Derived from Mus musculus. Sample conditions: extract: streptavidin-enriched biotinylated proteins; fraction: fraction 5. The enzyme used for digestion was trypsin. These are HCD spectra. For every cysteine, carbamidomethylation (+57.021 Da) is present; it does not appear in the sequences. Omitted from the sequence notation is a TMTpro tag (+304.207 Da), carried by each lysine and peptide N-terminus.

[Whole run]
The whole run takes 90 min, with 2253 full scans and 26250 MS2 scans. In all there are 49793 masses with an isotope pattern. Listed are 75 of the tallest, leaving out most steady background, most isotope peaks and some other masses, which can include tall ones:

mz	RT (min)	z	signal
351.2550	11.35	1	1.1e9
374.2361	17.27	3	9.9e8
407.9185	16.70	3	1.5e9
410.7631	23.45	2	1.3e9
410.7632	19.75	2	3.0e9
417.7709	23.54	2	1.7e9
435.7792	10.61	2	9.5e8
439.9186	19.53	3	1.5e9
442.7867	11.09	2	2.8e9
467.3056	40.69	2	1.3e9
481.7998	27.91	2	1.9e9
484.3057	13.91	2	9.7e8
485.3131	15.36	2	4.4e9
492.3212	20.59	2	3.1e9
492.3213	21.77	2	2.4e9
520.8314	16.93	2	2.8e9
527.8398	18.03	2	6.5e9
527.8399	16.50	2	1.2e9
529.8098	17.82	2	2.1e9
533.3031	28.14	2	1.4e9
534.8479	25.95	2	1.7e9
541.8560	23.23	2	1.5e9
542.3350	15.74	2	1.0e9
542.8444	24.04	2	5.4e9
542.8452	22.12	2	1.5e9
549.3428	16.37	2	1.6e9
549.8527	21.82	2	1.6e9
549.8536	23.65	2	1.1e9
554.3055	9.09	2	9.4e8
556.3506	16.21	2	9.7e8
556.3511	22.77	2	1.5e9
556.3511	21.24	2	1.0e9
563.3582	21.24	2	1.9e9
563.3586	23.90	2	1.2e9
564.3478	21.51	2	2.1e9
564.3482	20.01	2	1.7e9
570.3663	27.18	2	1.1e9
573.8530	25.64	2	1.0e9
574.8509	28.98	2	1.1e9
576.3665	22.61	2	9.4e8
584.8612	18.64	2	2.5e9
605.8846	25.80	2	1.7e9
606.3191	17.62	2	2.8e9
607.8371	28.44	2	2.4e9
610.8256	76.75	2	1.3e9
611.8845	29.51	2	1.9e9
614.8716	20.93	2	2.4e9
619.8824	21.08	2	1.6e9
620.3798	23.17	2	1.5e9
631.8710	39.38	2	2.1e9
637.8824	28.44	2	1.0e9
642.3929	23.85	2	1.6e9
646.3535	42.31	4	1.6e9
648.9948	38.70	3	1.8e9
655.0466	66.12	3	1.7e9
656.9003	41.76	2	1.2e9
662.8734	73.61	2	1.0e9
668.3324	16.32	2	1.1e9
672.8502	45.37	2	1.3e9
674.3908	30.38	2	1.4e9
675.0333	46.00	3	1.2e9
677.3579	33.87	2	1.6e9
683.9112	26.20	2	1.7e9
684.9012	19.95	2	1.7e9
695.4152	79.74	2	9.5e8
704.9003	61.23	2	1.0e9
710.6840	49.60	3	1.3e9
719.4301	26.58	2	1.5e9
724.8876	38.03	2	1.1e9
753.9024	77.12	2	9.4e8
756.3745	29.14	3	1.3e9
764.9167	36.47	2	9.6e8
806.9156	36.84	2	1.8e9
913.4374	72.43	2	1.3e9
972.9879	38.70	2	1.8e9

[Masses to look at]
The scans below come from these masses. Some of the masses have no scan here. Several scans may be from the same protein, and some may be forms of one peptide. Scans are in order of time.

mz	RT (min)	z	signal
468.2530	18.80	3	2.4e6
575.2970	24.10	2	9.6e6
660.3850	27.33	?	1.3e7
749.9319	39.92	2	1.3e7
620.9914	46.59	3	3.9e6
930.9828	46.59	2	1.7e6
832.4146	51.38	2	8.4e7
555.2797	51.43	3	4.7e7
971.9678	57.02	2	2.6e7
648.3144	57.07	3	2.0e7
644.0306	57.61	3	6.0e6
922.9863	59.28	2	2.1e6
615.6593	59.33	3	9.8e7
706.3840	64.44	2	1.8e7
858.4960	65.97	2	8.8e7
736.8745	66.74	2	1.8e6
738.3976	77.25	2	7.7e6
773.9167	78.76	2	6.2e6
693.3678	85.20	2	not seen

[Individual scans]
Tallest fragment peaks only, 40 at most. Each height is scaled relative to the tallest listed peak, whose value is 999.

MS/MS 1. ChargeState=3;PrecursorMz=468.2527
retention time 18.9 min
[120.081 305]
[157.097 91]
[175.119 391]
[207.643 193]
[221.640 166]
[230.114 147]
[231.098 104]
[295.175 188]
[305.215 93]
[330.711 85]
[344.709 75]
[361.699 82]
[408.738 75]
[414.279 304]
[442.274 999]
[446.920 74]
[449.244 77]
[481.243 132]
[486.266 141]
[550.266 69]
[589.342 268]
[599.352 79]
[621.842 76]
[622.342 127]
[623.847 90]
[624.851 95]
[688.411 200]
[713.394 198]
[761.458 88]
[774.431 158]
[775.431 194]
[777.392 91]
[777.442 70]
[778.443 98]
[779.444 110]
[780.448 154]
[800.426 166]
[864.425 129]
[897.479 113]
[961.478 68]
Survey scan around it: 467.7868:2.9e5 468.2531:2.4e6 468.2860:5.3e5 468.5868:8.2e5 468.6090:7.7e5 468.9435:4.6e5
Peptide matches:
1. HPSNLM(ox)LDR 99%
Fragment matches: {"442.274": "b1", "175.119": "y1", "414.279": "a1", "713.394": "y6-CH4SO", "800.426": "y7-CH4SO", "221.640": "b1(2+)", "486.266": "y4-CH4SO", "481.243": "y8(2+)", "864.425": "y7", "897.479": "y8-CH4SO", "305.215": "cleaved tag", "777.392": "y6", "361.699": "b4-H2O(2+)", "599.352": "y5-CH4SO", "449.244": "y8-CH4SO(2+)", "446.920": "precursor-CH4SO(3+)", "550.266": "y4", "961.478": "y8"}

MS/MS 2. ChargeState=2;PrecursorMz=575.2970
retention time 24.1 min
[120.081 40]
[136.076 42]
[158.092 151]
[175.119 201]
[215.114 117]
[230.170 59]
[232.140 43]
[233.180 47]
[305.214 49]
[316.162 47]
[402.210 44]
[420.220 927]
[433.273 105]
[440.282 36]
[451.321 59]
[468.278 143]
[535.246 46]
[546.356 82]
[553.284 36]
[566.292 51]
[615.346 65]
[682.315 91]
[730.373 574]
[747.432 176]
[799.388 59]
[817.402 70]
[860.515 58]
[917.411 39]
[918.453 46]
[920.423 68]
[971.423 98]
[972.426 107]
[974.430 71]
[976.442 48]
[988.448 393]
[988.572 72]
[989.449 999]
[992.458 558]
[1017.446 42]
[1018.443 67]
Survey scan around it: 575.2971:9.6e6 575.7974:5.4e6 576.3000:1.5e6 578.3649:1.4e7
Peptide matches:
1. YFDSTGR 99%
Fragment matches: {"420.220": "y4", "730.373": "b3", "175.119": "y1", "158.092": "y1-NH3", "468.278": "b1", "215.114": "y2-NH3", "682.315": "y6", "817.402": "b4", "615.346": "b2", "799.388": "b4-H2O", "566.292": "precursor-H2O(2+)", "305.214": "cleaved tag", "316.162": "y3-NH3", "918.453": "b5", "535.246": "y5", "402.210": "y4-H2O", "232.140": "y2", "136.076": "Imm-Y", "120.081": "Imm-F", "440.282": "a1"}

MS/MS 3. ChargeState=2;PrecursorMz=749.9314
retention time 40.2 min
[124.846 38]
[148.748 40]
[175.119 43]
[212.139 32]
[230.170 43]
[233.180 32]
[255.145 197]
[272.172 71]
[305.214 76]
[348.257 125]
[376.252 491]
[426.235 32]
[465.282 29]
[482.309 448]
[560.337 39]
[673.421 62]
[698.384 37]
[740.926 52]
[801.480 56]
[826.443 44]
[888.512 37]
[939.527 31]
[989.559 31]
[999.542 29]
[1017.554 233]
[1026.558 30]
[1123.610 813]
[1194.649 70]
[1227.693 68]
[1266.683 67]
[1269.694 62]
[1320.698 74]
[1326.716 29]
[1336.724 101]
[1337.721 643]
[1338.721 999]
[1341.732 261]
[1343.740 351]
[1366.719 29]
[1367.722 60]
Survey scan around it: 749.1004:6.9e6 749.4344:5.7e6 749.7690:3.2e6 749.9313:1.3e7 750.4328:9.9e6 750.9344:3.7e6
Peptide matches:
1. APSLQSEPLPR 99%
Fragment matches: {"1123.610": "y10", "376.252": "b1", "482.309": "y4", "1017.554": "b7", "255.145": "y2-NH3", "348.257": "a1", "305.214": "cleaved tag", "272.172": "y2", "1227.693": "b9", "673.421": "b4", "801.480": "b5", "740.926": "precursor-H2O(2+)", "826.443": "y7", "175.119": "y1", "560.337": "b3", "698.384": "y6", "888.512": "b6", "426.235": "internal PSLQ", "939.527": "y8", "989.559": "a7", "1026.558": "y9", "999.542": "b7-H2O", "465.282": "y4-NH3"}

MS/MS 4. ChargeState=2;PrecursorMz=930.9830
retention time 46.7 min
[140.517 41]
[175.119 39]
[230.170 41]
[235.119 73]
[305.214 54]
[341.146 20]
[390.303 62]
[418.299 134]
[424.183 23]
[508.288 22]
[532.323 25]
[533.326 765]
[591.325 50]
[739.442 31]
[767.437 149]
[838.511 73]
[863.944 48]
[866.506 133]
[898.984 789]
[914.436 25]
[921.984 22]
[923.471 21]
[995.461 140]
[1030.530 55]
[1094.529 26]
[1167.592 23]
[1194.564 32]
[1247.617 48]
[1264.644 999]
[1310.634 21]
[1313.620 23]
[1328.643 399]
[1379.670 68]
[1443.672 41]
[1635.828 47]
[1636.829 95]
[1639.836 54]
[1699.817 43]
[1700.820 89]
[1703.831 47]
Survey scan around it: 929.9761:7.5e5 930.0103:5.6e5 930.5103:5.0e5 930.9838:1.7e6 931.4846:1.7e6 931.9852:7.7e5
Peptide matches:
1. IDPHVPNEM(ox)LYGR 99%
Fragment matches: {"1264.644": "y11-CH4SO", "898.984": "precursor-CH4SO(2+)", "533.326": "b2", "1328.643": "y11", "767.437": "b4", "995.461": "y8", "418.299": "b1", "866.506": "b5", "838.511": "a5", "1379.670": "y12-CH4SO", "390.303": "a1", "1030.530": "y9-CH4SO", "305.214": "cleaved tag", "591.325": "y5-CH4SO", "1443.672": "y12", "175.119": "y1", "739.442": "a4", "1094.529": "y9", "1167.592": "y10-CH4SO", "508.288": "y4", "921.984": "precursor-H2O(2+)", "1310.634": "y11-H2O", "341.146": "internal PNE"}

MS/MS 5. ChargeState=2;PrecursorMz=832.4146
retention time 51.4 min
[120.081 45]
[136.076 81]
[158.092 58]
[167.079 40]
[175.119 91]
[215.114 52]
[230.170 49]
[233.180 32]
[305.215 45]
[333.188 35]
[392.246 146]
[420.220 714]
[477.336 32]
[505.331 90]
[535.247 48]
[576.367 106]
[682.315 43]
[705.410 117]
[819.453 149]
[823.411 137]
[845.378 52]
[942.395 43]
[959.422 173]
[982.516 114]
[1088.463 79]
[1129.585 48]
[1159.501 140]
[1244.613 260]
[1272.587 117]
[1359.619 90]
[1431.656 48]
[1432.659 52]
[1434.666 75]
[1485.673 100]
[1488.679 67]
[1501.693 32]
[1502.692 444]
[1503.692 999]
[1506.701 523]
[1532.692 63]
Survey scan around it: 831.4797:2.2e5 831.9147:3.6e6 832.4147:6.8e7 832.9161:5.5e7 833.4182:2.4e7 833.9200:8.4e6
Relative to scan 2, this peptide measures about 514.24 Da heavier. The peaks in common include scan 2's y1, y4, y5 and y6. Moved by the same mass: scan 2's b1 to 982.516 (b6 here), b2 to 1129.585 (b7 here), b3 to 1244.613 (b8 here).
Peptide matches:
1. SLAENYFDSTGR 99%
Fragment matches: {"420.220": "y4", "1244.613": "b8", "959.422": "y8", "819.453": "b5", "392.246": "b1", "1159.501": "y10", "823.411": "precursor-H2O(2+)", "1272.587": "y11", "705.410": "b4", "982.516": "b6", "576.367": "b3", "175.119": "y1", "505.331": "b2", "136.076": "Imm-Y", "1088.463": "y9", "158.092": "y1-NH3", "845.378": "y7", "215.114": "y2-NH3", "1129.585": "b7", "535.247": "y5", "305.215": "cleaved tag", "120.081": "Imm-F", "942.395": "y8-NH3", "682.315": "y6", "333.188": "y3", "477.336": "a2"}

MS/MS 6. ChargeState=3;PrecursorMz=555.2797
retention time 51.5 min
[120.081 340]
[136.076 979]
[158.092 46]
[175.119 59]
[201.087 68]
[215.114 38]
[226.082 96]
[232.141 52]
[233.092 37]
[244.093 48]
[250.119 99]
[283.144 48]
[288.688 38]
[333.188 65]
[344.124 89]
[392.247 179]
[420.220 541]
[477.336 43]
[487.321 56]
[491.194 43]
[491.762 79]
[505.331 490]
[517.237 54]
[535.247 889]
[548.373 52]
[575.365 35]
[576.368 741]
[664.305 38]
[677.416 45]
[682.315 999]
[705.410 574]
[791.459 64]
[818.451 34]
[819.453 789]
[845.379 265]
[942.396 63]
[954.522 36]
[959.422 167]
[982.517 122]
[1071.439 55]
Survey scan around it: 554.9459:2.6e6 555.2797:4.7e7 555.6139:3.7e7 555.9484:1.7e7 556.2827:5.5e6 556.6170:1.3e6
The same neutral mass as scan 5, in a different charge state and at about the same time. Shared peaks include that scan's b6, y1, y3, y4, y5, y6, y7 and y8.
Peptide matches:
1. SLAENYFDSTGR 99%
Fragment matches: {"682.315": "y6", "136.076": "Imm-Y", "535.247": "y5", "819.453": "b5", "576.368": "b3", "705.410": "b4", "420.220": "y4", "505.331": "b2", "120.081": "Imm-F", "845.379": "y7", "392.247": "b1", "959.422": "y8", "982.517": "b6", "226.082": "internal EN-H2O", "201.087": "internal AE", "333.188": "y3", "791.459": "a5", "942.396": "y8-NH3", "175.119": "y1", "487.321": "b2-H2O", "1071.439": "y9-NH3", "517.237": "y5-H2O", "232.141": "y2", "548.373": "a3", "244.093": "internal EN", "158.092": "y1-NH3", "677.416": "a4", "477.336": "a2", "664.305": "y6-H2O", "215.114": "y2-NH3", "954.522": "a6"}

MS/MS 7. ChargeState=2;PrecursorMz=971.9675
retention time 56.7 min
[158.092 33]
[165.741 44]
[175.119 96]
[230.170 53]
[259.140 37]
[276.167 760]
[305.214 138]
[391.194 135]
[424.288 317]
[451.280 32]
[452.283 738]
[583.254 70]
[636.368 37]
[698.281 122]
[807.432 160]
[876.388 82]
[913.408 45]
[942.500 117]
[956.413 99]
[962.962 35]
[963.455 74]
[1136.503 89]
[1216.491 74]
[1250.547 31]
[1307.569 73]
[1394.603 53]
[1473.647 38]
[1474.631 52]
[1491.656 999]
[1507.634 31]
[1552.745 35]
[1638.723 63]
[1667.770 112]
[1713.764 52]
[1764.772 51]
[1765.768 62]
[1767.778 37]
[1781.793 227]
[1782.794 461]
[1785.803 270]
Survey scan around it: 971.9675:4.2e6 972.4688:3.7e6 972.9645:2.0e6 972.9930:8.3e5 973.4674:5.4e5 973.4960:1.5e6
Peptide matches:
1. FPSGNYPPCLDDTR 99%
Fragment matches: {"1491.656": "y13", "276.167": "y2", "452.283": "b1", "424.288": "a1", "807.432": "b5", "305.214": "cleaved tag", "391.194": "y3", "698.281": "internal PPCLDD", "1667.770": "b12", "956.413": "y8-NH3", "175.119": "y1", "1136.503": "y9", "876.388": "y7", "963.455": "precursor-NH3(2+)", "1307.569": "y11", "583.254": "internal PPCLD", "1394.603": "y12", "1474.631": "y13-NH3", "1473.647": "y13-H2O", "636.368": "b3", "259.140": "y2-NH3", "962.962": "precursor-H2O(2+)", "1552.745": "b11", "158.092": "y1-NH3", "1250.547": "y10"}

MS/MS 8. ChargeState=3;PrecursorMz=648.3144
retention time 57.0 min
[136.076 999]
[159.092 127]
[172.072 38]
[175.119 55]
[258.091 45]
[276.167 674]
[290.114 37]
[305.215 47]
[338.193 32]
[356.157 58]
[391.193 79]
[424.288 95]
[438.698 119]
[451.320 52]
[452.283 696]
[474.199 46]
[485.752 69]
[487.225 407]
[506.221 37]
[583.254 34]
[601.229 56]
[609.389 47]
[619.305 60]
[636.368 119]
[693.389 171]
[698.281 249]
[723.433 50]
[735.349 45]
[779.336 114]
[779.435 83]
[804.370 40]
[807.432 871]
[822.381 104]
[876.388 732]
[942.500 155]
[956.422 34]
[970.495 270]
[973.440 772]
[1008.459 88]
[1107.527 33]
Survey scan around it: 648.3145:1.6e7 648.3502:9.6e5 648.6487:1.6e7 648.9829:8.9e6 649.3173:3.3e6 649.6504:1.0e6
Same neutral mass as scan 7, in a different charge state and at about the same time. Recurring here: that scan's b1, b3, b5, y1, y2, y3 and y7.
Peptide matches:
1. FPSGNYPPCLDDTR 99%
Fragment matches: {"136.076": "Imm-Y", "807.432": "b5", "973.440": "y8", "876.388": "y7", "452.283": "b1", "276.167": "y2", "487.225": "y8(2+)", "970.495": "b6", "698.281": "internal PPCLDD", "693.389": "b4", "942.500": "a6", "636.368": "b3", "438.698": "y7(2+)", "779.336": "y6", "424.288": "a1", "779.435": "a5", "391.193": "y3", "619.305": "y5", "356.157": "internal PSGN", "601.229": "internal PCLDD", "175.119": "y1", "305.215": "cleaved tag", "258.091": "internal PC", "172.072": "internal GN", "506.221": "y4", "583.254": "internal PPCLD", "956.422": "y8-NH3"}

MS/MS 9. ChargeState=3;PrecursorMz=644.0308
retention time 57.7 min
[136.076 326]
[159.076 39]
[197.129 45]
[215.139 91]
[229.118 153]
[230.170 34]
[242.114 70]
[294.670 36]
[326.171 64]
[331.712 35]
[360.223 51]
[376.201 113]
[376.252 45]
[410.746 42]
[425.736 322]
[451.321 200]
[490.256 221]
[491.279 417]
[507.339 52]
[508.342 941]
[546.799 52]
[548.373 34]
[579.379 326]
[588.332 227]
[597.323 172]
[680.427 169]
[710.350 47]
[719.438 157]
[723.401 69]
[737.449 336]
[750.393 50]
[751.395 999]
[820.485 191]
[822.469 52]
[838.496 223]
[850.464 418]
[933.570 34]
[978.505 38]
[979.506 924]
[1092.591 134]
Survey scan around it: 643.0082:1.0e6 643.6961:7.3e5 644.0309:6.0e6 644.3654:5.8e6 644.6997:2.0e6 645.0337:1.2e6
Peptide matches:
1. ADPYVEITGTAGK 99%
Fragment matches: {"751.395": "b4", "508.342": "y2", "979.506": "b6", "850.464": "b5", "491.279": "b2", "737.449": "y5", "579.379": "y3", "136.076": "Imm-Y", "588.332": "b3", "838.496": "y6", "451.321": "y1", "820.485": "y6-H2O", "680.427": "y4", "719.438": "y5-H2O", "229.118": "internal VE", "1092.591": "b7", "215.139": "internal IT", "723.401": "a4", "822.469": "a5", "360.223": "y5-H2O(2+)", "197.129": "internal IT-H2O", "376.252": "b1", "410.746": "y6-H2O(2+)", "159.076": "internal TG", "331.712": "y4-H2O(2+)", "933.570": "y7-H2O"}

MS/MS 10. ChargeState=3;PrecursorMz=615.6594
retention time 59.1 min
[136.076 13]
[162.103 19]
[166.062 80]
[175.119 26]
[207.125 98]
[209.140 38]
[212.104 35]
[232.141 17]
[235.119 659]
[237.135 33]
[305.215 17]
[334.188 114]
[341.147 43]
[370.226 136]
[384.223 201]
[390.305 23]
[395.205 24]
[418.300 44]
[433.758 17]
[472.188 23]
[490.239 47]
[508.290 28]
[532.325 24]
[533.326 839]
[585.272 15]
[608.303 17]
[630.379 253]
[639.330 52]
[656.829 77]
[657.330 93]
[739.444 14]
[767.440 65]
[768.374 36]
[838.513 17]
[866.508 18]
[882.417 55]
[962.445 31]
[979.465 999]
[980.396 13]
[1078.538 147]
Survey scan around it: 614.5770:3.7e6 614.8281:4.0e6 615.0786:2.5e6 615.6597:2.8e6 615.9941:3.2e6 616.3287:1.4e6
Compared with scan 4, this peptide measures about 16.00 Da lighter. Recurring here: that scan's b1, b2, b4, b5, y1 and y4. Shifted by that mass: scan 4's y8 to 979.465, y9 to 1078.538.
Peptide matches:
1. IDPHVPNEMLYGR 99%
Fragment matches: {"979.465": "y8", "533.326": "b2", "235.119": "internal PH", "630.379": "b3", "384.223": "b4(2+)", "1078.538": "y9", "334.188": "internal PHV", "207.125": "internal PH-CO", "657.330": "y11(2+)+i", "656.829": "y11(2+)", "767.440": "b4", "882.417": "y7", "639.330": "y5", "490.239": "y8(2+)", "418.300": "b1", "341.147": "internal PNE", "209.140": "internal HV-CO", "768.374": "y6", "212.104": "internal PN", "237.135": "internal HV", "962.445": "y8-NH3", "508.290": "y4", "175.119": "y1", "395.205": "y3", "472.188": "internal PNEM", "390.305": "a1", "866.508": "b5", "608.303": "y10(2+)", "232.141": "y2", "433.758": "b5(2+)", "838.513": "a5", "305.215": "cleaved tag", "585.272": "internal PNEML", "739.444": "a4", "136.076": "Imm-Y"}

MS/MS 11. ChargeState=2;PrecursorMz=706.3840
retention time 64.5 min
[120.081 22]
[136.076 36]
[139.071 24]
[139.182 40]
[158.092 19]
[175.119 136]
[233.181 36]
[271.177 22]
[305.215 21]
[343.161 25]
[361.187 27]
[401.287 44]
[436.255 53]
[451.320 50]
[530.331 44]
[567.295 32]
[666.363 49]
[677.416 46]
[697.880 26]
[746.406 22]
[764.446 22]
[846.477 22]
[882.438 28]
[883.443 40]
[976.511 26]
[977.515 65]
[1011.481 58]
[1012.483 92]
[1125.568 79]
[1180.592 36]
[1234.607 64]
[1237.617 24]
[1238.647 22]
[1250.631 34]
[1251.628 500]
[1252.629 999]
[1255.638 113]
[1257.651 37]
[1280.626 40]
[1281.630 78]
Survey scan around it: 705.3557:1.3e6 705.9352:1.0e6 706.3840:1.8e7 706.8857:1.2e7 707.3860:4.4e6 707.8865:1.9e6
Peptide matches:
1. MMVSEELIR 99%
Fragment matches: {"175.119": "y1", "1011.481": "b6", "436.255": "b1", "666.363": "b3", "401.287": "y3", "530.331": "y4", "567.295": "b2", "882.438": "b5", "976.511": "y8", "746.406": "y6", "271.177": "y2-NH3", "305.215": "cleaved tag", "158.092": "y1-NH3"}

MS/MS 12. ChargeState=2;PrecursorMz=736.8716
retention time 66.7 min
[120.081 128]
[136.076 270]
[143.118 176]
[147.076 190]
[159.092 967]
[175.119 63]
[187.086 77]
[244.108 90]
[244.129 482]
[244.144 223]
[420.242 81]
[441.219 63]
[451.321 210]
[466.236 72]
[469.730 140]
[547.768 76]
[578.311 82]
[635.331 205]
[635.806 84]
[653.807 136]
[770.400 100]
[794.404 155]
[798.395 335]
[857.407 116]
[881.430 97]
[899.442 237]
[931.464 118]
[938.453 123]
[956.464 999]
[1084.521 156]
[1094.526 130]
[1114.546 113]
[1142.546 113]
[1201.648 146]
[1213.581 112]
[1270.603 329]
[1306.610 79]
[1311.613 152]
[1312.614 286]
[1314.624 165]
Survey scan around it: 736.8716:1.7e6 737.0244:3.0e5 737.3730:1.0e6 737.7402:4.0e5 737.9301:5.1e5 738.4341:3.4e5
Peptide matches:
1. DGTGYTGWAGIA 99%
Fragment matches: {"956.464": "b7", "159.092": "Imm-W", "798.395": "b5", "1270.603": "b10", "136.076": "Imm-Y", "899.442": "b6", "635.331": "b4", "938.453": "b7-H2O", "1114.546": "a8", "1142.546": "b8", "1213.581": "b9", "770.400": "a5", "881.430": "b6-H2O", "244.108": "internal GW", "578.311": "b3", "420.242": "b1"}

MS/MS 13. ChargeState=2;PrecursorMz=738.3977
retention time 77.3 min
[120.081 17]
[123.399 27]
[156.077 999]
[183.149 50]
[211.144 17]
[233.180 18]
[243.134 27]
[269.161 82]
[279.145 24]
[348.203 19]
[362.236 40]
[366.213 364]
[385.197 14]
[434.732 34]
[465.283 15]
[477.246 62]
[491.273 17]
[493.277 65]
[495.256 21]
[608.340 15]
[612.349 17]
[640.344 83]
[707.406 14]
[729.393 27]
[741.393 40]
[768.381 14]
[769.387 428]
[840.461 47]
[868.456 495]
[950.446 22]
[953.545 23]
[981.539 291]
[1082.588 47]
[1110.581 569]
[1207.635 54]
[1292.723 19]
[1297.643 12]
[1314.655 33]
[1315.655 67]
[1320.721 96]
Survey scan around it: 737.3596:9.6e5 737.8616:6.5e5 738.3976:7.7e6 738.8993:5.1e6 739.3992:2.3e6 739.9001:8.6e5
Peptide matches:
1. GMFEVLEPLH 99%
Fragment matches: {"156.077": "y1", "1110.581": "b7", "868.456": "b5", "769.387": "b4", "366.213": "y3", "981.539": "b6", "1320.721": "b9", "640.344": "b3", "269.161": "y2", "493.277": "b2", "477.246": "y4-H2O", "1207.635": "b8", "183.149": "internal PL-CO", "1082.588": "a7", "840.461": "a5", "362.236": "b1", "741.393": "a4", "729.393": "precursor-H2O(2+)", "243.134": "internal LE", "953.545": "a6", "495.256": "y4", "1292.723": "a9", "348.203": "y3-H2O", "612.349": "a3", "120.081": "Imm-F", "211.144": "internal PL", "608.340": "y5", "465.283": "a2", "707.406": "y6"}

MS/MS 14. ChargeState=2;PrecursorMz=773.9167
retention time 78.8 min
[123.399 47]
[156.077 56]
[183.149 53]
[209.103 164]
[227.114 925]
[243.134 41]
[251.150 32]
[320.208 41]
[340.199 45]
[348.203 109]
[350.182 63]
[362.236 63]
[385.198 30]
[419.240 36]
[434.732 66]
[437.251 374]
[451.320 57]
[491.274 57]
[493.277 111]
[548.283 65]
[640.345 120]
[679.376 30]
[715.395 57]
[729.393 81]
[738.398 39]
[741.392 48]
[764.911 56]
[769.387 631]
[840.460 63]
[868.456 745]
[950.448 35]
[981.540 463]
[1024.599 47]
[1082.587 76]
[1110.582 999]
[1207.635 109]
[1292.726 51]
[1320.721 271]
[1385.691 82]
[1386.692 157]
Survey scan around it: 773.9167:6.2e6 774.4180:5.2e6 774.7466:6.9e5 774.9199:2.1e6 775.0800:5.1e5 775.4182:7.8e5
Relative to scan 13, the neutral mass is about 71.04 Da heavier. Recurring here: scan 13's b2, b3, b4, b5, b6, b7, b8 and b9. Shifted by that mass: scan 13's y1 to 227.114 (y2 here), y2 to 340.199 (y3 here), y3 to 437.251 (y4 here), y5 to 679.376 (y6 here).
Peptide matches:
1. GMFEVLEPLHA 99%
Fragment matches: {"1110.582": "b7", "227.114": "y2", "868.456": "b5", "769.387": "b4", "981.540": "b6", "437.251": "y4", "1320.721": "b9", "209.103": "y2-H2O", "640.345": "b3", "493.277": "b2", "348.203": "internal PLH", "1207.635": "b8", "729.393": "b10(2+)", "1082.587": "a7", "548.283": "y5-H2O", "840.460": "a5", "362.236": "b1", "764.911": "precursor-H2O(2+)", "1292.726": "a9", "741.392": "a4", "340.199": "y3", "243.134": "internal LE", "419.240": "y4-H2O", "251.150": "internal LH", "679.376": "y6"}

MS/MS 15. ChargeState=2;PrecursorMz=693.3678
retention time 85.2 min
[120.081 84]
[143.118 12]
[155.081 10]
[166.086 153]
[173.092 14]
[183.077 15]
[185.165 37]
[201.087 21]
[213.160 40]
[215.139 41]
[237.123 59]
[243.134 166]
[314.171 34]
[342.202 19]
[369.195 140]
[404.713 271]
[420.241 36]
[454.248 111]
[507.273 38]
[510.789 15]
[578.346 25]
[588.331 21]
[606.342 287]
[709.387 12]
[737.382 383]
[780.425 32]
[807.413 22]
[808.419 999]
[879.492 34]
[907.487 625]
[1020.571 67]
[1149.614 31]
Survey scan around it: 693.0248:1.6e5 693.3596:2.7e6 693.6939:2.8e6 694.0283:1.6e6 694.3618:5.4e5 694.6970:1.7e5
Peptide matches:
1. DSVMAVLEAF 99%
Fragment matches: {"808.419": "b5", "907.487": "b6", "737.382": "b4", "606.342": "b3", "243.134": "internal LE", "166.086": "y1", "120.081": "Imm-F", "1020.571": "b7", "237.123": "y2", "215.139": "internal LE-CO", "213.160": "internal VL", "507.273": "b2", "185.165": "internal VL-CO", "420.241": "b1", "879.492": "a6", "314.171": "internal LEA", "780.425": "a5", "1149.614": "b8", "578.346": "a3", "201.087": "internal EA", "588.331": "b3-H2O", "342.202": "internal VLE", "183.077": "internal EA-H2O", "173.092": "internal EA-CO", "709.387": "a4"}

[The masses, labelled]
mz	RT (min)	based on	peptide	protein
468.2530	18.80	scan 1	HPSNLM(ox)LDR	Mtor
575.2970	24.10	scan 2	YFDSTGR	Lancl1
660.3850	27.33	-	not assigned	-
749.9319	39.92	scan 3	APSLQSEPLPR	Rab3gap2
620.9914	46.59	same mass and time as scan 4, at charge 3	IDPHVPNEM(ox)LYGR	Lancl1
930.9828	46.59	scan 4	IDPHVPNEM(ox)LYGR	Lancl1
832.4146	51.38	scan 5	SLAENYFDSTGR	Lancl1
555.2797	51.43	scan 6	SLAENYFDSTGR	Lancl1
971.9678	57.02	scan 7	FPSGNYPPCLDDTR	Lancl1
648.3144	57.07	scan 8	FPSGNYPPCLDDTR	Lancl1
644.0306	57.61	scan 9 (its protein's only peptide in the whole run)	ADPYVEITGTAGK	Samhd1 (rests on one peptide)
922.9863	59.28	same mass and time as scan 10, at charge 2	IDPHVPNEMLYGR	Lancl1
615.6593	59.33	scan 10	IDPHVPNEMLYGR	Lancl1
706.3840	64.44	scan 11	MMVSEELIR	Mtor
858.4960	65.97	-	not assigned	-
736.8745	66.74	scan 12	DGTGYTGWAGIA	Lancl1
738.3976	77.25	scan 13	GMFEVLEPLH	Mtor
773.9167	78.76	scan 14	GMFEVLEPLHA	Mtor
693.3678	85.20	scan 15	DSVMAVLEAF	Mtor

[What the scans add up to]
- Scans 1, 11, 13, 14 and 15: 5 peptides of Serine/threonine-protein kinase mTOR (Mtor, Q9JLN9). These scans cover residues 2010-2018, 2046-2056, 2340-2348 and 2412-2421 of its 2549 residues.
- Scans 2, 4, 5, 6, 7, 8, 10 and 12: 5 peptides of Glutathione S-transferase LANCL1 (Lancl1, O89112). These scans cover residues 16-27, 58-69, 143-155 and 256-269 of its 399 residues.